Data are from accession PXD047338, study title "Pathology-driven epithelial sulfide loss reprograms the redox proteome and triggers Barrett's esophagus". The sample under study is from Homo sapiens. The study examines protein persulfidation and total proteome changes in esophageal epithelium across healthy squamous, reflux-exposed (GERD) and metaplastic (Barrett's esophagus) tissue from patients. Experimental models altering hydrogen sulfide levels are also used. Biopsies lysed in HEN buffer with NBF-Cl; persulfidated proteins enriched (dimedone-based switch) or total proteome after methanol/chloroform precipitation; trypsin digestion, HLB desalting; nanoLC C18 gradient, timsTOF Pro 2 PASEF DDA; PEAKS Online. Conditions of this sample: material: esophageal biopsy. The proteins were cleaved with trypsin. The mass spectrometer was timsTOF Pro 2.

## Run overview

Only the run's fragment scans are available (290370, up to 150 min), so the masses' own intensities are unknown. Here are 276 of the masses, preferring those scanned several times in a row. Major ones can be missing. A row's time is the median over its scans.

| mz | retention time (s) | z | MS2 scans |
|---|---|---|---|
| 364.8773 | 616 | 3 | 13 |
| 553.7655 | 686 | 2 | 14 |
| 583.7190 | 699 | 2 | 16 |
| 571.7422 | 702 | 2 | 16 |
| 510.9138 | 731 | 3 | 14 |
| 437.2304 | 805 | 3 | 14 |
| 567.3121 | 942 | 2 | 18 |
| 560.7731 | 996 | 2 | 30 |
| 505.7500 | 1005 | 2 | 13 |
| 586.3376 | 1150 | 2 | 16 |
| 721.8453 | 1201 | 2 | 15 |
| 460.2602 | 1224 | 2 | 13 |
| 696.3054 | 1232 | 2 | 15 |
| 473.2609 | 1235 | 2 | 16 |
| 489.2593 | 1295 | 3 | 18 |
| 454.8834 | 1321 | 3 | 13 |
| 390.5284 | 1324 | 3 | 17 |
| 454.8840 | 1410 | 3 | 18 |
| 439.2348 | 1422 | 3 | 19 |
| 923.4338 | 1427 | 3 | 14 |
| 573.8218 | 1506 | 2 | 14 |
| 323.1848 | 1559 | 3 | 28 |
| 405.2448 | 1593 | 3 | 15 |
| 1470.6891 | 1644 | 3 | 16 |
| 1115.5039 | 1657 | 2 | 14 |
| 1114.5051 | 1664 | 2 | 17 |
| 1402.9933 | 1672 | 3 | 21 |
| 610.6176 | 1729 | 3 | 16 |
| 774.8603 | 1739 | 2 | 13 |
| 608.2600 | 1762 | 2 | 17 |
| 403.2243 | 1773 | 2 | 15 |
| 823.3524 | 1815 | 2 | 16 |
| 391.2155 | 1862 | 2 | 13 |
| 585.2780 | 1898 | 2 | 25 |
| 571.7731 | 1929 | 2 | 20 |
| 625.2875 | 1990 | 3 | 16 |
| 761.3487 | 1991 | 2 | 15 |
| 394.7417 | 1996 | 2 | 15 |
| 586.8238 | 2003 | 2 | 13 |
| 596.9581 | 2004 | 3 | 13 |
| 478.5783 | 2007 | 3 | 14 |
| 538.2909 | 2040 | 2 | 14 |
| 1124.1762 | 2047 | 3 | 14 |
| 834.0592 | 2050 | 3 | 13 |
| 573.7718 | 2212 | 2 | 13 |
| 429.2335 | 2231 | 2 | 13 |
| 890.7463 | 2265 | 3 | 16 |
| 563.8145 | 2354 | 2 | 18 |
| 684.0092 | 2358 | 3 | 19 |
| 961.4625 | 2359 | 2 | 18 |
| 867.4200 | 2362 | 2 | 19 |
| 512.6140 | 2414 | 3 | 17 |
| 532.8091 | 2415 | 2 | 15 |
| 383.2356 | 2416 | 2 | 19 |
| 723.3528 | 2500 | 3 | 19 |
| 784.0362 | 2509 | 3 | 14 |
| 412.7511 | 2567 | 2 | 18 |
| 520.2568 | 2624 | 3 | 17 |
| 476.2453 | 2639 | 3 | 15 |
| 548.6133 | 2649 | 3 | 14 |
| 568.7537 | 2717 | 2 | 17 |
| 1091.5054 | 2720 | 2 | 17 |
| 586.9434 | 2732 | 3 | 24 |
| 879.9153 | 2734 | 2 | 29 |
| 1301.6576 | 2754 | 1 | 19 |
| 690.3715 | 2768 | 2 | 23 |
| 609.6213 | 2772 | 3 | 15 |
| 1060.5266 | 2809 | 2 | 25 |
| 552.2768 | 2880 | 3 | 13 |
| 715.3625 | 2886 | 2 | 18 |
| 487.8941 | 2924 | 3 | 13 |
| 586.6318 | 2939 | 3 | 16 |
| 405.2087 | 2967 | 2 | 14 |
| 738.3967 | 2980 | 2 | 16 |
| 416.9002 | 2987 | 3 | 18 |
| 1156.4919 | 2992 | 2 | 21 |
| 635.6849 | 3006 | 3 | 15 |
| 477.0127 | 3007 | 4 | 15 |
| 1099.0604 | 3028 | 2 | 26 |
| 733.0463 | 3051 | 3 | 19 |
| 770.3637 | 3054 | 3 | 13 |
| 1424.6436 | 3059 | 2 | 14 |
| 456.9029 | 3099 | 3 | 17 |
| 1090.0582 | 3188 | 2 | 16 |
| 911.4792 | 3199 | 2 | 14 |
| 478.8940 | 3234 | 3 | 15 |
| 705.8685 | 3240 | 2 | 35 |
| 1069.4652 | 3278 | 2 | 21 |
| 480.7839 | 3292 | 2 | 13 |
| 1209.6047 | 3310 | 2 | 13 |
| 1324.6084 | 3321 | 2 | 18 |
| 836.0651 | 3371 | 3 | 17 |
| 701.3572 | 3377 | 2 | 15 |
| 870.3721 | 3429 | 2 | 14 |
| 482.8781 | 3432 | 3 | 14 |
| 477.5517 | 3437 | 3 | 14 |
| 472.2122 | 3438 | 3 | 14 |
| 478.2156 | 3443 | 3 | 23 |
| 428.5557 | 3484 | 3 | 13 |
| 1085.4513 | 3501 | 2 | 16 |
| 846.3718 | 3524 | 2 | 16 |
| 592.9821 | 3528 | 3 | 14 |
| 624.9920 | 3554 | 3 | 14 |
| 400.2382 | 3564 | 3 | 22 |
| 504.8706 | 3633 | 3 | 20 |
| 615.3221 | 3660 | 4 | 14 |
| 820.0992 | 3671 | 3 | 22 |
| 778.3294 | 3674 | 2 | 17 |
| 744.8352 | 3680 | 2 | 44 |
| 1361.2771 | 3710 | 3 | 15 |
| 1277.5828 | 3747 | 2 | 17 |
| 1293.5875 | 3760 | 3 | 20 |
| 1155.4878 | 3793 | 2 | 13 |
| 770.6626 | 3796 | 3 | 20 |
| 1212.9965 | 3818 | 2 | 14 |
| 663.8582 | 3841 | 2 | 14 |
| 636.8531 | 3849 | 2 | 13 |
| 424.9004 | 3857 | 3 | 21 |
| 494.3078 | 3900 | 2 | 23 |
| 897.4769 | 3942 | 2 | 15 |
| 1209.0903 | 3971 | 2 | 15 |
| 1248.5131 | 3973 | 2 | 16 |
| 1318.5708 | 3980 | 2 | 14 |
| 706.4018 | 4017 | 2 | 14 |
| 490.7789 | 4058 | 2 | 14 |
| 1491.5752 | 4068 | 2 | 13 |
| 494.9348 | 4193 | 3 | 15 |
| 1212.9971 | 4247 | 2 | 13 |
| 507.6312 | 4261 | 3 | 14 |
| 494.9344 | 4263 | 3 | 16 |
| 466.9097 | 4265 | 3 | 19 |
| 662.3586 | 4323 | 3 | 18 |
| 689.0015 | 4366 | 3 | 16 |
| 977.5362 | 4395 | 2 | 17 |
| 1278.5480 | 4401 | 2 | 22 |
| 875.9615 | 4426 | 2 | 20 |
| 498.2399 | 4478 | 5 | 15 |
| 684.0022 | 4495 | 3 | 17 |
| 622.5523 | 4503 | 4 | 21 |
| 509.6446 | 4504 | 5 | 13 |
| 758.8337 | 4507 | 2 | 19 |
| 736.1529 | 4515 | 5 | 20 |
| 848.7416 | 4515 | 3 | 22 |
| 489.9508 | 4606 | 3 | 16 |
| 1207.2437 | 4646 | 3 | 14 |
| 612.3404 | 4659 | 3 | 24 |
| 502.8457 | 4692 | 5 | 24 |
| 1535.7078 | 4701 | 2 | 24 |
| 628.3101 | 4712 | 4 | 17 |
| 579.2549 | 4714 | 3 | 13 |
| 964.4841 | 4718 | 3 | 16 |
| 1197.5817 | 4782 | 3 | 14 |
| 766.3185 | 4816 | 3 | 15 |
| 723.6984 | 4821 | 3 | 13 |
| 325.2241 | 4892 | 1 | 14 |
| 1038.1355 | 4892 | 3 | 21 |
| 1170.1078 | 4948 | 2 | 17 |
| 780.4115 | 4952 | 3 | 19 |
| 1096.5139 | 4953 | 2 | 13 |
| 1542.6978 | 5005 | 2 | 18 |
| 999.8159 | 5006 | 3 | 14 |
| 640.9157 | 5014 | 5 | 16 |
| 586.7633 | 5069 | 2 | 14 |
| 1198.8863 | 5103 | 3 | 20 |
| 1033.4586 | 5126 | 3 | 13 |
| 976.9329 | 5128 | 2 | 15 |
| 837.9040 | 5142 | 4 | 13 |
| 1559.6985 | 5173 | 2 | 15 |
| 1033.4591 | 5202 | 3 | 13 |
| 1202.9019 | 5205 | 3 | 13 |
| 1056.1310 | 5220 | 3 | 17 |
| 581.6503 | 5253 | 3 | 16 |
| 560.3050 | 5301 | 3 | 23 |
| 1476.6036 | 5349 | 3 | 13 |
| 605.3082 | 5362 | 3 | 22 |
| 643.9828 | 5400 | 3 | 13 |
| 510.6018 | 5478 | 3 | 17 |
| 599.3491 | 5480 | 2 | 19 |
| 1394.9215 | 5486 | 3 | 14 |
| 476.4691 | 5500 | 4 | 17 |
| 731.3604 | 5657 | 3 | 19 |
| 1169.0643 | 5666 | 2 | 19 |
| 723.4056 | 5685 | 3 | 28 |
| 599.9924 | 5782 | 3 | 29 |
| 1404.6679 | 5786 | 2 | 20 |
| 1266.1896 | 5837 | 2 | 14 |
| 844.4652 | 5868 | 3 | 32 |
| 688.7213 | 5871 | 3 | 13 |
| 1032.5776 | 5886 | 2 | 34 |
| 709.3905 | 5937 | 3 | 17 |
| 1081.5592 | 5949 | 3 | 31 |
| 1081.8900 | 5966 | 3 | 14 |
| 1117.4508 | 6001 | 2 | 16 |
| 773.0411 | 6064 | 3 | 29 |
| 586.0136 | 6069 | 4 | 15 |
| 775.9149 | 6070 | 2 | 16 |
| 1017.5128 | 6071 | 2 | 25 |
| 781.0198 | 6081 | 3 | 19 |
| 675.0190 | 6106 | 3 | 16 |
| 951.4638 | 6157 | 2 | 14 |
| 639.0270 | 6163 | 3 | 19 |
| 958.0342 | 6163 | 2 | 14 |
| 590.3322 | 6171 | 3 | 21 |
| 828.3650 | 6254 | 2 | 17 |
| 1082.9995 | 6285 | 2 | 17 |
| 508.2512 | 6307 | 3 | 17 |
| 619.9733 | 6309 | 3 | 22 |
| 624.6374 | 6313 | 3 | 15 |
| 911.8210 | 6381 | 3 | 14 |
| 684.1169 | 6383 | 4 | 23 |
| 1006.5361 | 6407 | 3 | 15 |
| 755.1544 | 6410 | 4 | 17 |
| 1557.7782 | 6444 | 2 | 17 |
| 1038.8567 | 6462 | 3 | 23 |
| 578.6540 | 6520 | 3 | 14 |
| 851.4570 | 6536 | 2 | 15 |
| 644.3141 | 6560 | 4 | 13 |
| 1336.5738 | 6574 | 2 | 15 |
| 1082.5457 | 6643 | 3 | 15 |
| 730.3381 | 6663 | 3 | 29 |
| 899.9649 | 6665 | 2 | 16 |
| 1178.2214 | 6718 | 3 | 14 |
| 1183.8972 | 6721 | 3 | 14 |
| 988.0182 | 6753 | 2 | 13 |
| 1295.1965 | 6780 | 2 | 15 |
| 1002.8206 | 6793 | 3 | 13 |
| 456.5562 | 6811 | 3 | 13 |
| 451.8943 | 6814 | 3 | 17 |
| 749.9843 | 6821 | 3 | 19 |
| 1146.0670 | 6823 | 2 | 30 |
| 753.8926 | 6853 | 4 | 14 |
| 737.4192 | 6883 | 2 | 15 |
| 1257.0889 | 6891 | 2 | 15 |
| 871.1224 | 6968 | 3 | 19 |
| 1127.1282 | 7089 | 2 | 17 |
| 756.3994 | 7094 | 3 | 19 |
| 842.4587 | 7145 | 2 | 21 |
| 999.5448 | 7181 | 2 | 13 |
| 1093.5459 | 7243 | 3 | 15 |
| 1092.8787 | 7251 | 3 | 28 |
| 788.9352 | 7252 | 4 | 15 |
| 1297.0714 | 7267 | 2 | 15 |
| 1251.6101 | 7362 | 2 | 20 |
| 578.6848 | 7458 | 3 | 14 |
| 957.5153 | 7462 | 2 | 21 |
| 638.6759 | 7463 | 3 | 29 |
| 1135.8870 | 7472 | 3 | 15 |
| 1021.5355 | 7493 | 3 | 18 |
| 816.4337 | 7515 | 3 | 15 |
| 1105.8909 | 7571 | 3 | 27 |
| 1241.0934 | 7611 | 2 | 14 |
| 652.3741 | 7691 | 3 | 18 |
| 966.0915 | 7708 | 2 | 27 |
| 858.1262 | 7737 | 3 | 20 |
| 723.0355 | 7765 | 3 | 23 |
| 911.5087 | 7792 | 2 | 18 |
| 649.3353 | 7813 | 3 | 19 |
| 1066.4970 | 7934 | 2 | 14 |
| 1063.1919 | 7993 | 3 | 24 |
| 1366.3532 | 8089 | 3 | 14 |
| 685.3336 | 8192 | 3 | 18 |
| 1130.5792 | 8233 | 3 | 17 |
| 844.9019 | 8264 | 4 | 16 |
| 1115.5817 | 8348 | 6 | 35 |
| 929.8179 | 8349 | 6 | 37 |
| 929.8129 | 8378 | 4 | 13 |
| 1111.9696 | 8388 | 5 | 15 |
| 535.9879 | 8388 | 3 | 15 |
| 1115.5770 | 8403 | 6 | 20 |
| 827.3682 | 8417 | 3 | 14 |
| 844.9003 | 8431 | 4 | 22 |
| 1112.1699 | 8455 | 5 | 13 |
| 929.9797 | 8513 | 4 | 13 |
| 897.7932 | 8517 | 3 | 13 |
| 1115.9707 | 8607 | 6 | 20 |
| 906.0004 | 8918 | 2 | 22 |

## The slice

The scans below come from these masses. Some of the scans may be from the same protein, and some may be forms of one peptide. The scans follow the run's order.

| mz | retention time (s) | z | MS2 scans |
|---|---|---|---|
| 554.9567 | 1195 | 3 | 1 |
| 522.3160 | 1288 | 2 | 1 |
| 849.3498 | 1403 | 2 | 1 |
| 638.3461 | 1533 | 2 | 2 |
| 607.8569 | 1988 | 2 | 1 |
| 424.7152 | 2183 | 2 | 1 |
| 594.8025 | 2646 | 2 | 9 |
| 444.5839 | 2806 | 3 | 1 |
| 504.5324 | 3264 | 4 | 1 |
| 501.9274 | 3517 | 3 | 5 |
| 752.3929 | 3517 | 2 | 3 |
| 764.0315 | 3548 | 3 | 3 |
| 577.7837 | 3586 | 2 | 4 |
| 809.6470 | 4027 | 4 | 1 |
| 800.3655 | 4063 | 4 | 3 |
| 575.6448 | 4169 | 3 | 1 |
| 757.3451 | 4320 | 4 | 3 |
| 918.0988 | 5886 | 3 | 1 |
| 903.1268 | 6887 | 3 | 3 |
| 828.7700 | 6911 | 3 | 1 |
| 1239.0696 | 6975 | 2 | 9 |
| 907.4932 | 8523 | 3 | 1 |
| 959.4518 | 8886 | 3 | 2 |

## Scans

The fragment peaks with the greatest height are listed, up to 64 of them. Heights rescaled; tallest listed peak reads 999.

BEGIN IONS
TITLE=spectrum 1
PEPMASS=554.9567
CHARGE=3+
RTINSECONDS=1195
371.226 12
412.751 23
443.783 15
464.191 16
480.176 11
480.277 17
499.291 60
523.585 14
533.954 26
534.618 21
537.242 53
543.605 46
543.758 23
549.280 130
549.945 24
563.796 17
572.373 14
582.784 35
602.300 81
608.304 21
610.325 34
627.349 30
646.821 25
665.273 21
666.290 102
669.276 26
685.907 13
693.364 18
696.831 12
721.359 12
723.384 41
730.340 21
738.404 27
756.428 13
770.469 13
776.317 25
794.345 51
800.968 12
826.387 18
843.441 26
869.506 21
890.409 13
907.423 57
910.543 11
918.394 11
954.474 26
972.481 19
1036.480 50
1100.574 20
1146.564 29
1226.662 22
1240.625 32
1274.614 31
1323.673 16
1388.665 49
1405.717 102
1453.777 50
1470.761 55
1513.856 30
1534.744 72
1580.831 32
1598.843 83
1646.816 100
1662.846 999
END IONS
Proposed sequence: KELQKELQEQM(+15.99)SR, probability 99%
Peak identities: {"1662.846": "precursor", "549.280": "precursor-NH3+++", "666.290": "y5", "1405.717": "y11", "1534.744": "y12", "499.291": "b4", "907.423": "y7", "1470.761": "y12-CH4SO", "537.242": "y4", "794.345": "y6", "1036.480": "y8", "1388.665": "y11-NH3", "582.784": "y9++", "1274.614": "y10-H2O", "1146.564": "y9-H2O", "738.404": "b6-H2O", "646.821": "y10++", "869.506": "b7", "1100.574": "y9-CH4SO", "890.409": "y7-NH3", "756.428": "b6", "371.226": "b3"}

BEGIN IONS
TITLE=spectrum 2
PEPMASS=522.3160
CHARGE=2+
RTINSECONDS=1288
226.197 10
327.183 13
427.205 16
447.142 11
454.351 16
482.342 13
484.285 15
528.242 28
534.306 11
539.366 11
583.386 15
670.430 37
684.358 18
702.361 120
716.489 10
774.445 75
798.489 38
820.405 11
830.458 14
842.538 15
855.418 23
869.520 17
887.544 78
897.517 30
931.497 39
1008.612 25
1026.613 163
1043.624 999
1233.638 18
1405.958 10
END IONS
Proposed sequence: RLLVTSQAR, probability 90%
Peak identities: {"887.544": "y8", "774.445": "y7", "798.489": "b7", "670.430": "b6", "869.520": "b8", "454.351": "a4", "583.386": "b5", "482.342": "b4"}

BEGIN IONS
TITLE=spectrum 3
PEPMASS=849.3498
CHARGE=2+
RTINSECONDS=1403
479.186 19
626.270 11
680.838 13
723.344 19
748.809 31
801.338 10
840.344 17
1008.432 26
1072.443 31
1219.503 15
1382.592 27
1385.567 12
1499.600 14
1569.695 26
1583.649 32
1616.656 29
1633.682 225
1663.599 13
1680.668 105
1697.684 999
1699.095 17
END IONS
Proposed sequence: NSNYFSM(+15.99)DSM(+15.99)EGKR, probability 90%
Peak identities: {"1697.684": "precursor", "1583.649": "y13", "1072.443": "y9", "748.809": "y12++", "1382.592": "y11", "723.344": "y6", "479.186": "b4", "840.344": "precursor-H2O++", "1219.503": "y10"}

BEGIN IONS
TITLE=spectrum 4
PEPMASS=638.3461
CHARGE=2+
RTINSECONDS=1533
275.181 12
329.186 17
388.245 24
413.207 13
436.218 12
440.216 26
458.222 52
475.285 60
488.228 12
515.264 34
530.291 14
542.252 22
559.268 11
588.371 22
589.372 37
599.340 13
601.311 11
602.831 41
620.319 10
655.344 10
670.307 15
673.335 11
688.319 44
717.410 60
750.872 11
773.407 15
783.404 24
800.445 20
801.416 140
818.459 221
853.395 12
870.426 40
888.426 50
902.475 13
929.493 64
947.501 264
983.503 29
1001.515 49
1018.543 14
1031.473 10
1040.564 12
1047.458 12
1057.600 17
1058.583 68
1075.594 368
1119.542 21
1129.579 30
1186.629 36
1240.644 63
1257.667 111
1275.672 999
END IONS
Proposed sequence: AEKETELSLQK, probability 99%
Peak identities: {"1275.672": "precursor", "1075.594": "y9", "947.501": "y8", "818.459": "y7", "1058.583": "y9-NH3", "929.493": "y8-H2O", "717.410": "y6", "475.285": "y4", "458.222": "b4", "888.426": "b8", "1001.515": "b9", "688.319": "b6", "602.831": "y10++", "870.426": "b8-H2O", "1186.629": "y10-H2O", "1129.579": "b10", "983.503": "b9-H2O", "440.216": "b4-H2O", "542.252": "b5-NH3", "588.371": "y5", "800.445": "y7-H2O", "1057.600": "y9-H2O", "329.186": "b3", "670.307": "b6-H2O", "559.268": "b5"}

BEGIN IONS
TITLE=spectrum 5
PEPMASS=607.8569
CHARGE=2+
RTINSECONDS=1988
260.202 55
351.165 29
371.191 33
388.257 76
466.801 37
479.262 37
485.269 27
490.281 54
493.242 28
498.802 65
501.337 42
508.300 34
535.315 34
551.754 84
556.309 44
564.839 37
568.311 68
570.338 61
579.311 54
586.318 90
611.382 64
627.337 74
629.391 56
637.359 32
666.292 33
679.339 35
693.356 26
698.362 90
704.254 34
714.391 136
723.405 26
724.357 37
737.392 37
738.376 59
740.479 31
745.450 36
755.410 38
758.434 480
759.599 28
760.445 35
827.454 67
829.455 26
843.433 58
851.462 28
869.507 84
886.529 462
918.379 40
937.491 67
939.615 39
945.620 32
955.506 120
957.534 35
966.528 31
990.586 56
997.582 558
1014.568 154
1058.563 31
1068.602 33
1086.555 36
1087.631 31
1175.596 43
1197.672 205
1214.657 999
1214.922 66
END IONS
Proposed sequence: SLQKEQLQLK, probability 99%
Peak identities: {"997.582": "y8-NH3", "758.434": "y6", "886.529": "y7", "714.391": "b6", "955.506": "b8", "586.318": "b5", "869.507": "y7-NH3", "388.257": "y3", "568.311": "b5-H2O", "827.454": "b7", "498.802": "y8-H2O++", "629.391": "y5", "260.202": "y2", "501.337": "y4", "1068.602": "b9", "371.191": "EQL internal"}

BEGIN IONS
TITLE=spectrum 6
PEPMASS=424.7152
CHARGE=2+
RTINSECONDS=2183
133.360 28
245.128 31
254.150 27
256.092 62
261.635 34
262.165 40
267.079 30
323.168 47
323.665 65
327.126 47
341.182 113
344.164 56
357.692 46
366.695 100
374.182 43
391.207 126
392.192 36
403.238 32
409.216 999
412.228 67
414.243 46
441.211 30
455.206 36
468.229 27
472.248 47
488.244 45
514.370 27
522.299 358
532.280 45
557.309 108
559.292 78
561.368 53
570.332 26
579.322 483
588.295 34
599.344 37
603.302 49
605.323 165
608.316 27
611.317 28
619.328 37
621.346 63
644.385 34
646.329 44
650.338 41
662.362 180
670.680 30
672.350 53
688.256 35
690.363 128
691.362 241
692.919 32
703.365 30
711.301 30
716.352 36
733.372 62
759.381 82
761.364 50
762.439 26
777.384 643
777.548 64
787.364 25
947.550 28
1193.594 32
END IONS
Proposed sequence: ADT(-18.01)GLFSR, probability 85%
Peak identities: {"409.216": "y3", "777.384": "y7", "579.322": "y5", "522.299": "y4", "662.362": "y6", "391.207": "y3-H2O", "759.381": "y7-H2O", "256.092": "DT(-18.01)G internal", "327.126": "b4", "323.168": "y6-NH3++", "392.192": "y3-NH3", "254.150": "T(-18.01)GL internal"}

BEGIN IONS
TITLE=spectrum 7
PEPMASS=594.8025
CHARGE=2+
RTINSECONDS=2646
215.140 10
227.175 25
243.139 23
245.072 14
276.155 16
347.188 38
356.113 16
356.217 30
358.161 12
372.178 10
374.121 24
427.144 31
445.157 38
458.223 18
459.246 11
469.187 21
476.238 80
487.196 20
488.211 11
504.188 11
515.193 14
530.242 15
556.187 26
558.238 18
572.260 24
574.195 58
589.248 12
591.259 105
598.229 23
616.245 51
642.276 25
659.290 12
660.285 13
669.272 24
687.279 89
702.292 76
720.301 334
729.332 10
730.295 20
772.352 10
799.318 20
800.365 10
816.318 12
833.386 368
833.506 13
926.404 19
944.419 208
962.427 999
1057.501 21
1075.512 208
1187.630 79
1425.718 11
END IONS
Proposed sequence: IIEIEDEAEK, probability 99%
Peak identities: {"962.427": "y8", "833.386": "y7", "720.301": "y6", "944.419": "y8-H2O", "1075.512": "y9", "591.259": "y5", "476.238": "y4", "702.292": "y6-H2O", "347.188": "y3", "445.157": "EDEA internal", "356.217": "b3", "227.175": "b2", "374.121": "EDE internal", "1057.501": "y9-H2O", "458.223": "y4-H2O", "276.155": "y2", "358.161": "IED internal", "372.178": "EIE internal"}

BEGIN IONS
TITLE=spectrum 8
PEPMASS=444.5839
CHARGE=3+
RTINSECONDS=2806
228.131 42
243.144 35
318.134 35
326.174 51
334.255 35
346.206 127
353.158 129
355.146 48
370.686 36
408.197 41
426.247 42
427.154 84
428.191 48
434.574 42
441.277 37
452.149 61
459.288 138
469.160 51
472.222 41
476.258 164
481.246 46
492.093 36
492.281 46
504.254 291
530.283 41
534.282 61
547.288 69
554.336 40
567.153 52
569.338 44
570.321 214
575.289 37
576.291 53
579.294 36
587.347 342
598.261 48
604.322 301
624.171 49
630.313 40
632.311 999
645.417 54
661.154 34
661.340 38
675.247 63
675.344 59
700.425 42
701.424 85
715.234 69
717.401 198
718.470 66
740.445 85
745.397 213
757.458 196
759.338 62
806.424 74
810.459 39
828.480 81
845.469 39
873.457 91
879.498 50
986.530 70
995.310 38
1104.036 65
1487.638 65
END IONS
Proposed sequence: RSPYAGLQLGAAK, probability 99%
Peak identities: {"632.311": "b6", "587.347": "y6", "504.254": "b4", "570.321": "y6-NH3", "745.397": "b7", "717.401": "a7", "757.458": "y8", "476.258": "a4", "459.288": "y5", "346.206": "y4", "873.457": "b8", "828.480": "y9", "986.530": "b9", "700.425": "y7", "575.289": "b5"}

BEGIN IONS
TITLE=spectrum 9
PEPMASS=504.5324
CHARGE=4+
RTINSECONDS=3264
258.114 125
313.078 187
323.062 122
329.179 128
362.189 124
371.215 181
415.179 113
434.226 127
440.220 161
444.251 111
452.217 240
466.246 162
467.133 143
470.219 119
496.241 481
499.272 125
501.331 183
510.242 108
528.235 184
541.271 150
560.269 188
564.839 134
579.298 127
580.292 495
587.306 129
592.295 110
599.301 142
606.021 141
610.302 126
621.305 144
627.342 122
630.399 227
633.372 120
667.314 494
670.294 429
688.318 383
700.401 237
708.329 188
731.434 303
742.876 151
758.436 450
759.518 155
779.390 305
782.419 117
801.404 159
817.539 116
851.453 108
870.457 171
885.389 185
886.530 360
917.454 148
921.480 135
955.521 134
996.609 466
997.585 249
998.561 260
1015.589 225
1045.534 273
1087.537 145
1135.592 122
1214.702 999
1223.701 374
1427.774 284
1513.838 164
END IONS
Relative to scan 4, the neutral mass is about 739.42 Da heavier. Shared peaks include scan 4's b3 and b6. Shifted by that mass: scan 4's y4 to 1214.702 (y10 here).
Proposed sequence: AEKETELSLQKEQLQLK, probability 90%
Peak identities: {"1214.702": "y10", "758.436": "y6", "670.294": "b6-H2O", "688.318": "b6", "886.530": "y7", "501.331": "y4", "371.215": "y6-NH3++", "801.404": "b7", "329.179": "b3"}

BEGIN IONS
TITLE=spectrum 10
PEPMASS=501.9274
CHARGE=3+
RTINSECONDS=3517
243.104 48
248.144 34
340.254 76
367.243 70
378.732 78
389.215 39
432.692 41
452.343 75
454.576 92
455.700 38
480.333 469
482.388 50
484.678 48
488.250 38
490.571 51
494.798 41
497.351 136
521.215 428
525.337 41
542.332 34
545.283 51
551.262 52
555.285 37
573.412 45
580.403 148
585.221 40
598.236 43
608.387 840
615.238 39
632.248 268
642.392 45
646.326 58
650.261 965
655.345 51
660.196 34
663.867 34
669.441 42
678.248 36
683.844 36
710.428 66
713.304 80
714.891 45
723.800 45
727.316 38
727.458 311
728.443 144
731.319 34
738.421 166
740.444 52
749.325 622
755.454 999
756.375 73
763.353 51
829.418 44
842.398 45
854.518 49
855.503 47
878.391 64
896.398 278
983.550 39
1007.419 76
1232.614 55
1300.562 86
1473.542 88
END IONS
Proposed sequence: RPIIQFVESGDDK, probability 99%
Peak identities: {"755.454": "b6", "650.261": "y6", "608.387": "b5", "749.325": "y7", "480.333": "b4", "521.215": "y5", "727.458": "a6", "896.398": "y8", "632.248": "y6-H2O", "738.421": "b6-NH3", "1007.419": "y9-NH3", "367.243": "b3", "878.391": "y8-H2O", "1232.614": "y11-H2O", "854.518": "b7", "983.550": "b8", "389.215": "IQF internal", "731.319": "y7-H2O"}

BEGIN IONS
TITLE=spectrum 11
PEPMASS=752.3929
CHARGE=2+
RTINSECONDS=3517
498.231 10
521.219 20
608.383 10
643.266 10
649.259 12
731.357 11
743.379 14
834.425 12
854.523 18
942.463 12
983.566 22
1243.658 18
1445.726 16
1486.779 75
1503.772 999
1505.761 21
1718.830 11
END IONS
The same neutral mass as scan 10, at another charge and at about the same time. Recurring here: scan 10's b5, b7, b8 and y5.
Proposed sequence: RPIIQFVESGDDK, probability 90%
Peak identities: {"1503.772": "precursor", "983.566": "b8", "521.219": "y5", "854.523": "b7", "743.379": "precursor-H2O++", "608.383": "b5"}

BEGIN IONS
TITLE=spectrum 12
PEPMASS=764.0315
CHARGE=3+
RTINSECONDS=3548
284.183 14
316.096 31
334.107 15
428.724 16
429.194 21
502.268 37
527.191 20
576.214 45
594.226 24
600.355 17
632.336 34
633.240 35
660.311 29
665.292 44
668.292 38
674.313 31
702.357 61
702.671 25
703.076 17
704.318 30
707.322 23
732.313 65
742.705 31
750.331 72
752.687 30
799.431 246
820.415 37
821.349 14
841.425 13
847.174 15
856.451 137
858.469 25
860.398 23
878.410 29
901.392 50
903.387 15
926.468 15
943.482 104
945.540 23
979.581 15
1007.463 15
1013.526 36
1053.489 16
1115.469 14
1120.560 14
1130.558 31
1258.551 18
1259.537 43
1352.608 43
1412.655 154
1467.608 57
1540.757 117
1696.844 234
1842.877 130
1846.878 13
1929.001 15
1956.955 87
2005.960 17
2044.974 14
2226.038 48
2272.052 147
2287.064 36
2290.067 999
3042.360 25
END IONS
Proposed sequence: EGM(+15.99)LM(+15.99)GVKPGEDASGPAEDLVR, probability 90%
Peak identities: {"2290.067": "precursor", "799.431": "y7", "1696.844": "y17", "1412.655": "y14", "856.451": "y8", "1540.757": "y15", "943.482": "y9", "1956.955": "y19", "732.313": "b7-H2O", "576.214": "b5-H2O", "665.292": "b13-H2O++", "1259.537": "b12-NH3", "820.415": "y16++", "633.240": "b6-H2O", "316.096": "b3-H2O", "878.410": "b8", "594.226": "b5", "860.398": "b8-H2O", "429.194": "AEDL internal", "1258.551": "b12-H2O", "428.724": "y8++", "334.107": "b3", "926.468": "y9-NH3"}

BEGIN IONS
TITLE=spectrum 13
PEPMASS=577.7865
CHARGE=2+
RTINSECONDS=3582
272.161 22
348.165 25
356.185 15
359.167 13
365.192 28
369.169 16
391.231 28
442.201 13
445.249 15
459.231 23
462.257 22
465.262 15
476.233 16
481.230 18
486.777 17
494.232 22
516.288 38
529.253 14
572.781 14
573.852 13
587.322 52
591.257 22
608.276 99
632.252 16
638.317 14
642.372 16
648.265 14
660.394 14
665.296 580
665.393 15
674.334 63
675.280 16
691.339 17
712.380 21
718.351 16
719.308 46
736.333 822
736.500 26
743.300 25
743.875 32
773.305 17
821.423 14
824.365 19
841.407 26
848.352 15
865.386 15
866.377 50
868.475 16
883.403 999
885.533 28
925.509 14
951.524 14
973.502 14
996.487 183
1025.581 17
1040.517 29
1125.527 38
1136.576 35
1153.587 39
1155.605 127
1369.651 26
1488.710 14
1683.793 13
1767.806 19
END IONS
Proposed sequence: SALFAGNEW(+3.99)R, probability 90%
Peak identities: {"883.403": "y7", "736.333": "y6", "665.296": "y5", "996.487": "y8", "608.276": "y4", "866.377": "y7-NH3", "719.308": "y6-NH3", "365.192": "y2", "348.165": "y2-NH3", "494.232": "y3", "272.161": "b3", "865.386": "y7-H2O", "648.265": "y5-NH3", "442.201": "y7++"}

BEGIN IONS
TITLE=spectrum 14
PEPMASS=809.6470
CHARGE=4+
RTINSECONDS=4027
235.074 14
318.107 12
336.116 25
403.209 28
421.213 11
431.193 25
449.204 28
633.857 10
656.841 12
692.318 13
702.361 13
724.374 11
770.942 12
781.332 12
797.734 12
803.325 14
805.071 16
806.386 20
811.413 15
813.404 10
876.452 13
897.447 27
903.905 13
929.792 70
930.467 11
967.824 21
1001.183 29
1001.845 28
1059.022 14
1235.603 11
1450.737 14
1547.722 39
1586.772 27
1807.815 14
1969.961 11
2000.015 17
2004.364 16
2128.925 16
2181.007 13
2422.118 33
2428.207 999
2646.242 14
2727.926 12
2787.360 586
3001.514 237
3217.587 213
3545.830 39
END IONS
Proposed sequence: SM(+15.99)TLPSYRPAPLVSGDLRENM(+15.99)APANSEATK, probability 60%
Peak identities: {"2787.360": "y26", "3001.514": "y28", "929.792": "y26+++", "1547.722": "y14", "1001.183": "y28+++", "449.204": "b4", "897.447": "y25+++", "431.193": "b4-H2O", "336.116": "b3", "1450.737": "y27++", "235.074": "b2", "903.905": "y17++", "318.107": "b3-H2O", "656.841": "b12-H2O++", "421.213": "a4"}

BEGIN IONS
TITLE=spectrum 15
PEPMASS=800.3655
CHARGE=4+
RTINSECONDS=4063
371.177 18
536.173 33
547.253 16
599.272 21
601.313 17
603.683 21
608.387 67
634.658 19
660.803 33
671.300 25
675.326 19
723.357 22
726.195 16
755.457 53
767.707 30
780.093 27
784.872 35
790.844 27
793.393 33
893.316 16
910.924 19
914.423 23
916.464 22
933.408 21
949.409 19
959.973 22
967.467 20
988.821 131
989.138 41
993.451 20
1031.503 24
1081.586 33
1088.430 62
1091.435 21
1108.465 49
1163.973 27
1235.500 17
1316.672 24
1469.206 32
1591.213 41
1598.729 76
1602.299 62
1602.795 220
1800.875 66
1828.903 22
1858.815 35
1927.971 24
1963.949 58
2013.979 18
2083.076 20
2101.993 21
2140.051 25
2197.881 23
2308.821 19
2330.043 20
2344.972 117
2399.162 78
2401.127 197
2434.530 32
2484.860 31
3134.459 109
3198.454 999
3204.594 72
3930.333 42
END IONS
Proposed sequence: RPIIQFVESGDDKNSNYFSM(+15.99)DSM(+31.99)EGKR, probability 35%
Peak identities: {"3198.454": "precursor", "608.387": "b5", "1800.875": "b16", "1088.430": "y9", "1963.949": "b17", "755.457": "b6", "1163.973": "y20-H2O++", "2197.881": "y19-H2O", "1235.500": "y10"}

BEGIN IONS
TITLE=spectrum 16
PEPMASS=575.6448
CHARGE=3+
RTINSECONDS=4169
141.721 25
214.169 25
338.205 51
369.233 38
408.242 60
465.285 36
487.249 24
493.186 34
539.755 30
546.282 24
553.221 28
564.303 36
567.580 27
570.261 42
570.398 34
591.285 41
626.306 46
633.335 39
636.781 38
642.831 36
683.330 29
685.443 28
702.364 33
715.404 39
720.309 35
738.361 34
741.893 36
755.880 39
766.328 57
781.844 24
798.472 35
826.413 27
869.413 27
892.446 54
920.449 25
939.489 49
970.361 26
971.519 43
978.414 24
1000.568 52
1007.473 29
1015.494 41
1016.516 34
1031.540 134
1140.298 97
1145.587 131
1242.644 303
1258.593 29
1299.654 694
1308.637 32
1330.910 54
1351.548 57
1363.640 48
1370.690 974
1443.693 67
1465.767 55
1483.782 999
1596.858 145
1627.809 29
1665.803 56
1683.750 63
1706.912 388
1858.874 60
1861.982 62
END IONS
Proposed sequence: QLLAGPNTDLEELRR, probability 99%
Peak identities: {"1483.782": "y13", "1370.690": "y12", "1299.654": "y11", "1242.644": "y10", "1596.858": "y14", "1031.540": "y8", "1145.587": "y9", "408.242": "y6++", "1465.767": "y13-H2O", "892.446": "b9-H2O", "338.205": "b3-NH3", "465.285": "b5-H2O"}

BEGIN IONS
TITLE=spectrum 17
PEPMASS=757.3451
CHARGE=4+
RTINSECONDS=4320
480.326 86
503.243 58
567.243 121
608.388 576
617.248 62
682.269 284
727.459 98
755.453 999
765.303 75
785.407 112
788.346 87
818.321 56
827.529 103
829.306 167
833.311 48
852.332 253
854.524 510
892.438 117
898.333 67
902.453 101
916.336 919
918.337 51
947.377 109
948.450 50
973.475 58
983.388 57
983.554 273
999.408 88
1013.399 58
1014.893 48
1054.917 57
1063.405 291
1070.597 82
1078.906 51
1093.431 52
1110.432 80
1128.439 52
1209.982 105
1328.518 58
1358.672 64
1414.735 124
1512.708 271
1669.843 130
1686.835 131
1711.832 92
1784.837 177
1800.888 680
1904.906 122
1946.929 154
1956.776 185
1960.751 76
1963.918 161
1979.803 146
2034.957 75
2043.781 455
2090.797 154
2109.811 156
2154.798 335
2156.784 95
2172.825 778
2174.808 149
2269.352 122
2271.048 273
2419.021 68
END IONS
Relative to scan 11, the neutral mass is about 1522.58 Da heavier. The peaks in common include scan 11's b5, b7 and b8. Shifted by that mass: scan 11's y5 to 2043.781 (y18 here).
Proposed sequence: RPIIQFVESGDDKNSNYFSM(+15.99)DSM(+15.99)EGK, probability 99%
Peak identities: {"755.453": "b6", "916.336": "y8", "2172.825": "y19", "1800.888": "b16", "608.388": "b5", "854.524": "b7", "2043.781": "y18", "2154.798": "y19-H2O", "1063.405": "y9", "682.269": "y6", "983.554": "b8", "852.332": "y8-CH4SO", "1956.776": "y17", "829.306": "y7", "1963.918": "b17", "1946.929": "b17-NH3", "1686.835": "b15", "567.243": "y5", "892.438": "b16-NH3++", "1209.982": "y21++", "727.459": "a6", "999.408": "y9-CH4SO", "480.326": "b4", "1070.597": "b9", "765.303": "y7-CH4SO", "898.333": "y8-H2O", "503.243": "y5-CH4SO", "1013.399": "y18-H2O++", "973.475": "b17-H2O++"}

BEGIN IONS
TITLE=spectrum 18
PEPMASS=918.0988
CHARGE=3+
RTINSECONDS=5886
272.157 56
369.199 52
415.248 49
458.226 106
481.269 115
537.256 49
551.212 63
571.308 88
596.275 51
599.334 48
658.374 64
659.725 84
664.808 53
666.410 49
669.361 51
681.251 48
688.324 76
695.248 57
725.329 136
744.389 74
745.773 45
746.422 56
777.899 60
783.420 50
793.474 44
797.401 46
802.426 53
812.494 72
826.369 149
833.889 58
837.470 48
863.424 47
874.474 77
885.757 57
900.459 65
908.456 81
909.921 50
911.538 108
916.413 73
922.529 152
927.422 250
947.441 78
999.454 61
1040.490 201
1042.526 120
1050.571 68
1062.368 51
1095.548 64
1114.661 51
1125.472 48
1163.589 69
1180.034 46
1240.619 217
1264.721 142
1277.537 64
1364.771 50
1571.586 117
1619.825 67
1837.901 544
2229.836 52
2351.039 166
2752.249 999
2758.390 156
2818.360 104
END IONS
Proposed sequence: ARSM(+15.99)DSS(+79.97)DLSDGAVTLQEYLELKK, probability 30%; alternatively ARS(+79.97)M(+15.99)DSSDLSDGAVTLQEYLELKK, probability 25%; alternatively ARSM(+15.99)DS(+79.97)SDLSDGAVTLQEYLELKK, probability 20%; alternatively ARSM(+15.99)DSSDLS(+79.97)DGAVTLQEYLELKK, probability 15%
The fragments leave the site open.
Peak identities, assuming the first: {"2752.249": "precursor", "922.529": "y7", "1264.721": "y10", "1571.586": "b15-H2O", "659.725": "b12++", "1050.571": "y8", "695.248": "b13++", "746.422": "y13++", "793.474": "y6"}

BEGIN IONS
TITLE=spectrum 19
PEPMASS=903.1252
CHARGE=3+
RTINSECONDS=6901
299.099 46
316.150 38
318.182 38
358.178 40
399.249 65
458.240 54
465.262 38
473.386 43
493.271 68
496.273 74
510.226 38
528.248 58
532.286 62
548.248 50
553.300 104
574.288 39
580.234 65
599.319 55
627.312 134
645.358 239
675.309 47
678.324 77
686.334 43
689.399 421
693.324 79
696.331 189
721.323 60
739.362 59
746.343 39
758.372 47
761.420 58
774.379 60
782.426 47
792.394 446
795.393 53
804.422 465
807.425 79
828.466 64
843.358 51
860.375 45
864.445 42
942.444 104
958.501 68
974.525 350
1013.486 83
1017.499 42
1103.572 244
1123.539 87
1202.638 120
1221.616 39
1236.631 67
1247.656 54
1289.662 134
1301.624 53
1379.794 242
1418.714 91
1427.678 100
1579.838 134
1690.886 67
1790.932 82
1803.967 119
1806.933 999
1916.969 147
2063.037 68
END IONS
Proposed sequence: VIDVFAM(+15.99)PQSGTGVSVEAVDPVFQAK, probability 90%
Peak identities: {"804.422": "y7", "792.394": "b7", "689.399": "y6", "974.525": "y9", "1103.572": "y10", "645.358": "b6", "1289.662": "y12", "1202.638": "y11", "1418.714": "b14", "493.271": "y4", "2063.037": "y20", "958.501": "y19++", "1690.886": "y17", "774.379": "b7-H2O", "1301.624": "b13-H2O", "1017.499": "b9", "316.150": "SVE internal", "318.182": "VFA internal"}

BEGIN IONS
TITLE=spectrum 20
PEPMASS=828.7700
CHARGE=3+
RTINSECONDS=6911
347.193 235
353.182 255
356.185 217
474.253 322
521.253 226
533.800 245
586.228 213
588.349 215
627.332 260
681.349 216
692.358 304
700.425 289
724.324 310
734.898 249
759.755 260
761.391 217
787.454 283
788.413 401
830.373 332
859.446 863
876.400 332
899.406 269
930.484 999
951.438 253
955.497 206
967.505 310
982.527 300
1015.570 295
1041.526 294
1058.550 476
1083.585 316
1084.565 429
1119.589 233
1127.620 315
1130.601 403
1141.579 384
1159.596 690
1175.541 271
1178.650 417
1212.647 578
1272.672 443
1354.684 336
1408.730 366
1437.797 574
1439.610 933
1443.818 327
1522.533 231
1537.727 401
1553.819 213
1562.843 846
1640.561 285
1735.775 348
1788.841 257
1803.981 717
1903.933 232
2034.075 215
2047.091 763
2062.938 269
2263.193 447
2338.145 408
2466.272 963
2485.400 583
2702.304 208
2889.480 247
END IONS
Proposed sequence: TELENKLQQQLTQAAQELAAEK, probability 90%
Peak identities: {"930.484": "y9", "859.446": "y8", "1159.596": "y11", "1058.550": "y10", "1272.672": "y12", "1084.565": "b9", "2338.145": "b21", "788.413": "y7", "1141.579": "y11-H2O", "1408.730": "b12-H2O", "1127.620": "y20++", "692.358": "y13-NH3++", "1041.526": "y10-NH3", "347.193": "y3"}

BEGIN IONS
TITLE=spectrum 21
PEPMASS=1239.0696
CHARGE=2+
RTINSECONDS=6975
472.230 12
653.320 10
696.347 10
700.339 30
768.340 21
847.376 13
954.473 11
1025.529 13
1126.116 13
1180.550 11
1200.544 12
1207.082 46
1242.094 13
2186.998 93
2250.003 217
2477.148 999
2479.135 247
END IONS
Proposed sequence: AGVPMEVM(+31.99)GLM(+15.99)LGEFVDDYTVR, probability 25%; alternatively AGVPM(+31.99)EVMGLM(+15.99)LGEFVDDYTVR, probability 15%
The fragments leave the site open.
Peak identities, assuming the first: {"2250.003": "y19", "768.340": "y6", "847.376": "b8", "1200.544": "y10", "653.320": "y5"}

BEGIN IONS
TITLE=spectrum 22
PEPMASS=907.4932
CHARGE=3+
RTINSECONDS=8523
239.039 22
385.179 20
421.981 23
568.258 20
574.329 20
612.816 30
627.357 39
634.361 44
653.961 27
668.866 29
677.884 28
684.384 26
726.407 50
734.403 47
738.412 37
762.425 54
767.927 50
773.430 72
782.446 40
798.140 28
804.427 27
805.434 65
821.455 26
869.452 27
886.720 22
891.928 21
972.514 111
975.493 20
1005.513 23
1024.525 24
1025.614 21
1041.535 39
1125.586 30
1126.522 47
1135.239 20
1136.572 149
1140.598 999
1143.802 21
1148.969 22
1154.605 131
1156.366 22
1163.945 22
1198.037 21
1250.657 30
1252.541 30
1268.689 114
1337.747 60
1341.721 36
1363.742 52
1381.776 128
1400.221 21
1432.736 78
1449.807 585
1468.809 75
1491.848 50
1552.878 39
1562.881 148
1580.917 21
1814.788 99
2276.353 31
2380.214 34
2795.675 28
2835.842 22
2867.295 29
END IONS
Proposed sequence: NKNAAQELATLLLSLPAPASVQQQSK, probability 90%
Peak identities: {"1140.598": "y11", "1449.807": "b14-H2O", "1562.881": "b15-H2O", "1154.605": "b11", "972.514": "y9", "1363.742": "b13-NH3", "734.403": "b14++", "634.361": "b12++", "782.446": "b15-NH3++", "627.357": "y12++", "1041.535": "b10", "1250.657": "b12-NH3", "804.427": "y7", "869.452": "b8", "1024.525": "b10-NH3", "1580.917": "b15"}

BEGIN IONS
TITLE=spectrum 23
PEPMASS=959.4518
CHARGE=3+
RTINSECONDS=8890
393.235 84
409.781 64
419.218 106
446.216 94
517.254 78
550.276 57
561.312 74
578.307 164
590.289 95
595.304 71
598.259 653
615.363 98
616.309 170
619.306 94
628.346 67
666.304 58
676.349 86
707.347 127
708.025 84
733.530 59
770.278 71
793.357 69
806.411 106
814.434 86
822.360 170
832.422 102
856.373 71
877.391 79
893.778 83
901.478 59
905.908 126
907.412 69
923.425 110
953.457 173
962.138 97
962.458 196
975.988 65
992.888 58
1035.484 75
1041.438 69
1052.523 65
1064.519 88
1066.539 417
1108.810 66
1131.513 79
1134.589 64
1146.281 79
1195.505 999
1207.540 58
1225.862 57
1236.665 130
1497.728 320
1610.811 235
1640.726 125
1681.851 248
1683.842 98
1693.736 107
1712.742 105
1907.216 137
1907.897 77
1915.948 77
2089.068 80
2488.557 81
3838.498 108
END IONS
Proposed sequence: YAETLFDILVAGGM(+15.99)LAPGGTLADDM(+31.99)MR, probability 20%; alternatively YAETLFDILVAGGM(+15.99)LAPGGTLADDMM(+31.99)R, probability 15%
The fragments leave the site open.
Peak identities, assuming the first: {"1195.505": "y11", "598.259": "y11++", "1066.539": "b9", "1497.728": "b14", "1681.851": "b16", "1610.811": "b15", "962.458": "y19++", "953.457": "b8", "822.360": "b7-H2O", "1236.665": "b11", "707.347": "b6-H2O", "905.908": "y18++", "1640.726": "y16", "1693.736": "y17-H2O", "2089.068": "b21-H2O", "856.373": "y17++", "770.278": "y6", "1041.438": "y9"}

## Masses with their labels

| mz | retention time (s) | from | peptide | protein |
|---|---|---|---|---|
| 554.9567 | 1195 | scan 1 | KELQKELQEQM(+15.99)SR | BZW1 |
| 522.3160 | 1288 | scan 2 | RLLVTSQAR | UBR4 |
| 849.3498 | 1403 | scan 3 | NSNYFSM(+15.99)DSM(+15.99)EGKR | TRIM29 |
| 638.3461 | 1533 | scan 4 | AEKETELSLQK | TRIM29 |
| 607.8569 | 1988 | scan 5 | SLQKEQLQLK | TRIM29 |
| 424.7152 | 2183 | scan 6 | ADT(-18.01)GLFSR | TRIM29 |
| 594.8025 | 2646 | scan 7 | IIEIEDEAEK | TRIM29 |
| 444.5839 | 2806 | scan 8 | RSPYAGLQLGAAK | TRIM29 |
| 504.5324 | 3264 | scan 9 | AEKETELSLQKEQLQLK | TRIM29 |
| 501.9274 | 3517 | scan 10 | RPIIQFVESGDDK | TRIM29 |
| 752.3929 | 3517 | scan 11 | RPIIQFVESGDDK | TRIM29 |
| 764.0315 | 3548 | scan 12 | EGM(+15.99)LM(+15.99)GVKPGEDASGPAEDLVR | RAB11FIP1 |
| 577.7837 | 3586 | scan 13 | SALFAGNEW(+3.99)R | TRIM29 |
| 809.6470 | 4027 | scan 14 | SM(+15.99)TLPSYRPAPLVSGDLRENM(+15.99)APANSEATK (uncertain) | RAB11FIP1, if the peptide is right |
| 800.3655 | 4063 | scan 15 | RPIIQFVESGDDKNSNYFSM(+15.99)DSM(+31.99)EGKR (only a guess) | TRIM29, if the peptide is right |
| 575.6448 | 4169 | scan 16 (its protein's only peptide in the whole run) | QLLAGPNTDLEELRR | TBC1D22A (rests on one peptide) |
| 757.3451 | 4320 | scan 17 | RPIIQFVESGDDKNSNYFSM(+15.99)DSM(+15.99)EGK | TRIM29 |
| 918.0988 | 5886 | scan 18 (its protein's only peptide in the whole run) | ARSM(+15.99)DSS(+79.97)DLSDGAVTLQEYLELKK (site uncertain) | GIT1 (rests on one peptide) |
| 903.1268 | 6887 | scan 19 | VIDVFAM(+15.99)PQSGTGVSVEAVDPVFQAK | PSMD14 |
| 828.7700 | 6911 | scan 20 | TELENKLQQQLTQAAQELAAEK | EEA1 |
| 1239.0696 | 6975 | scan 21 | AGVPMEVM(+31.99)GLM(+15.99)LGEFVDDYTVR (only a guess) | PSMD14, if the peptide is right |
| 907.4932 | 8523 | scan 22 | NKNAAQELATLLLSLPAPASVQQQSK | UBR4 |
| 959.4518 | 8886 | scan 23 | YAETLFDILVAGGM(+15.99)LAPGGTLADDM(+31.99)MR (only a guess) | BZW1, if the peptide is right |

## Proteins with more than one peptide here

- Scans 2 and 22: 2 peptides of E3 ubiquitin-protein ligase UBR4 (UBR4, Q5T4S7). These scans cover residues 2501-2526 and 5061-5069 of its 5183 residues.
- Scans 3, 4, 5, 6, 7, 8, 9, 10, 11, 13 and 17: 10 peptides of Tripartite motif-containing protein 29 (TRIM29, Q14134). These scans cover residues 67-115, 156-163 and 265-291 of its 588 residues. Scan 15 may belong here too.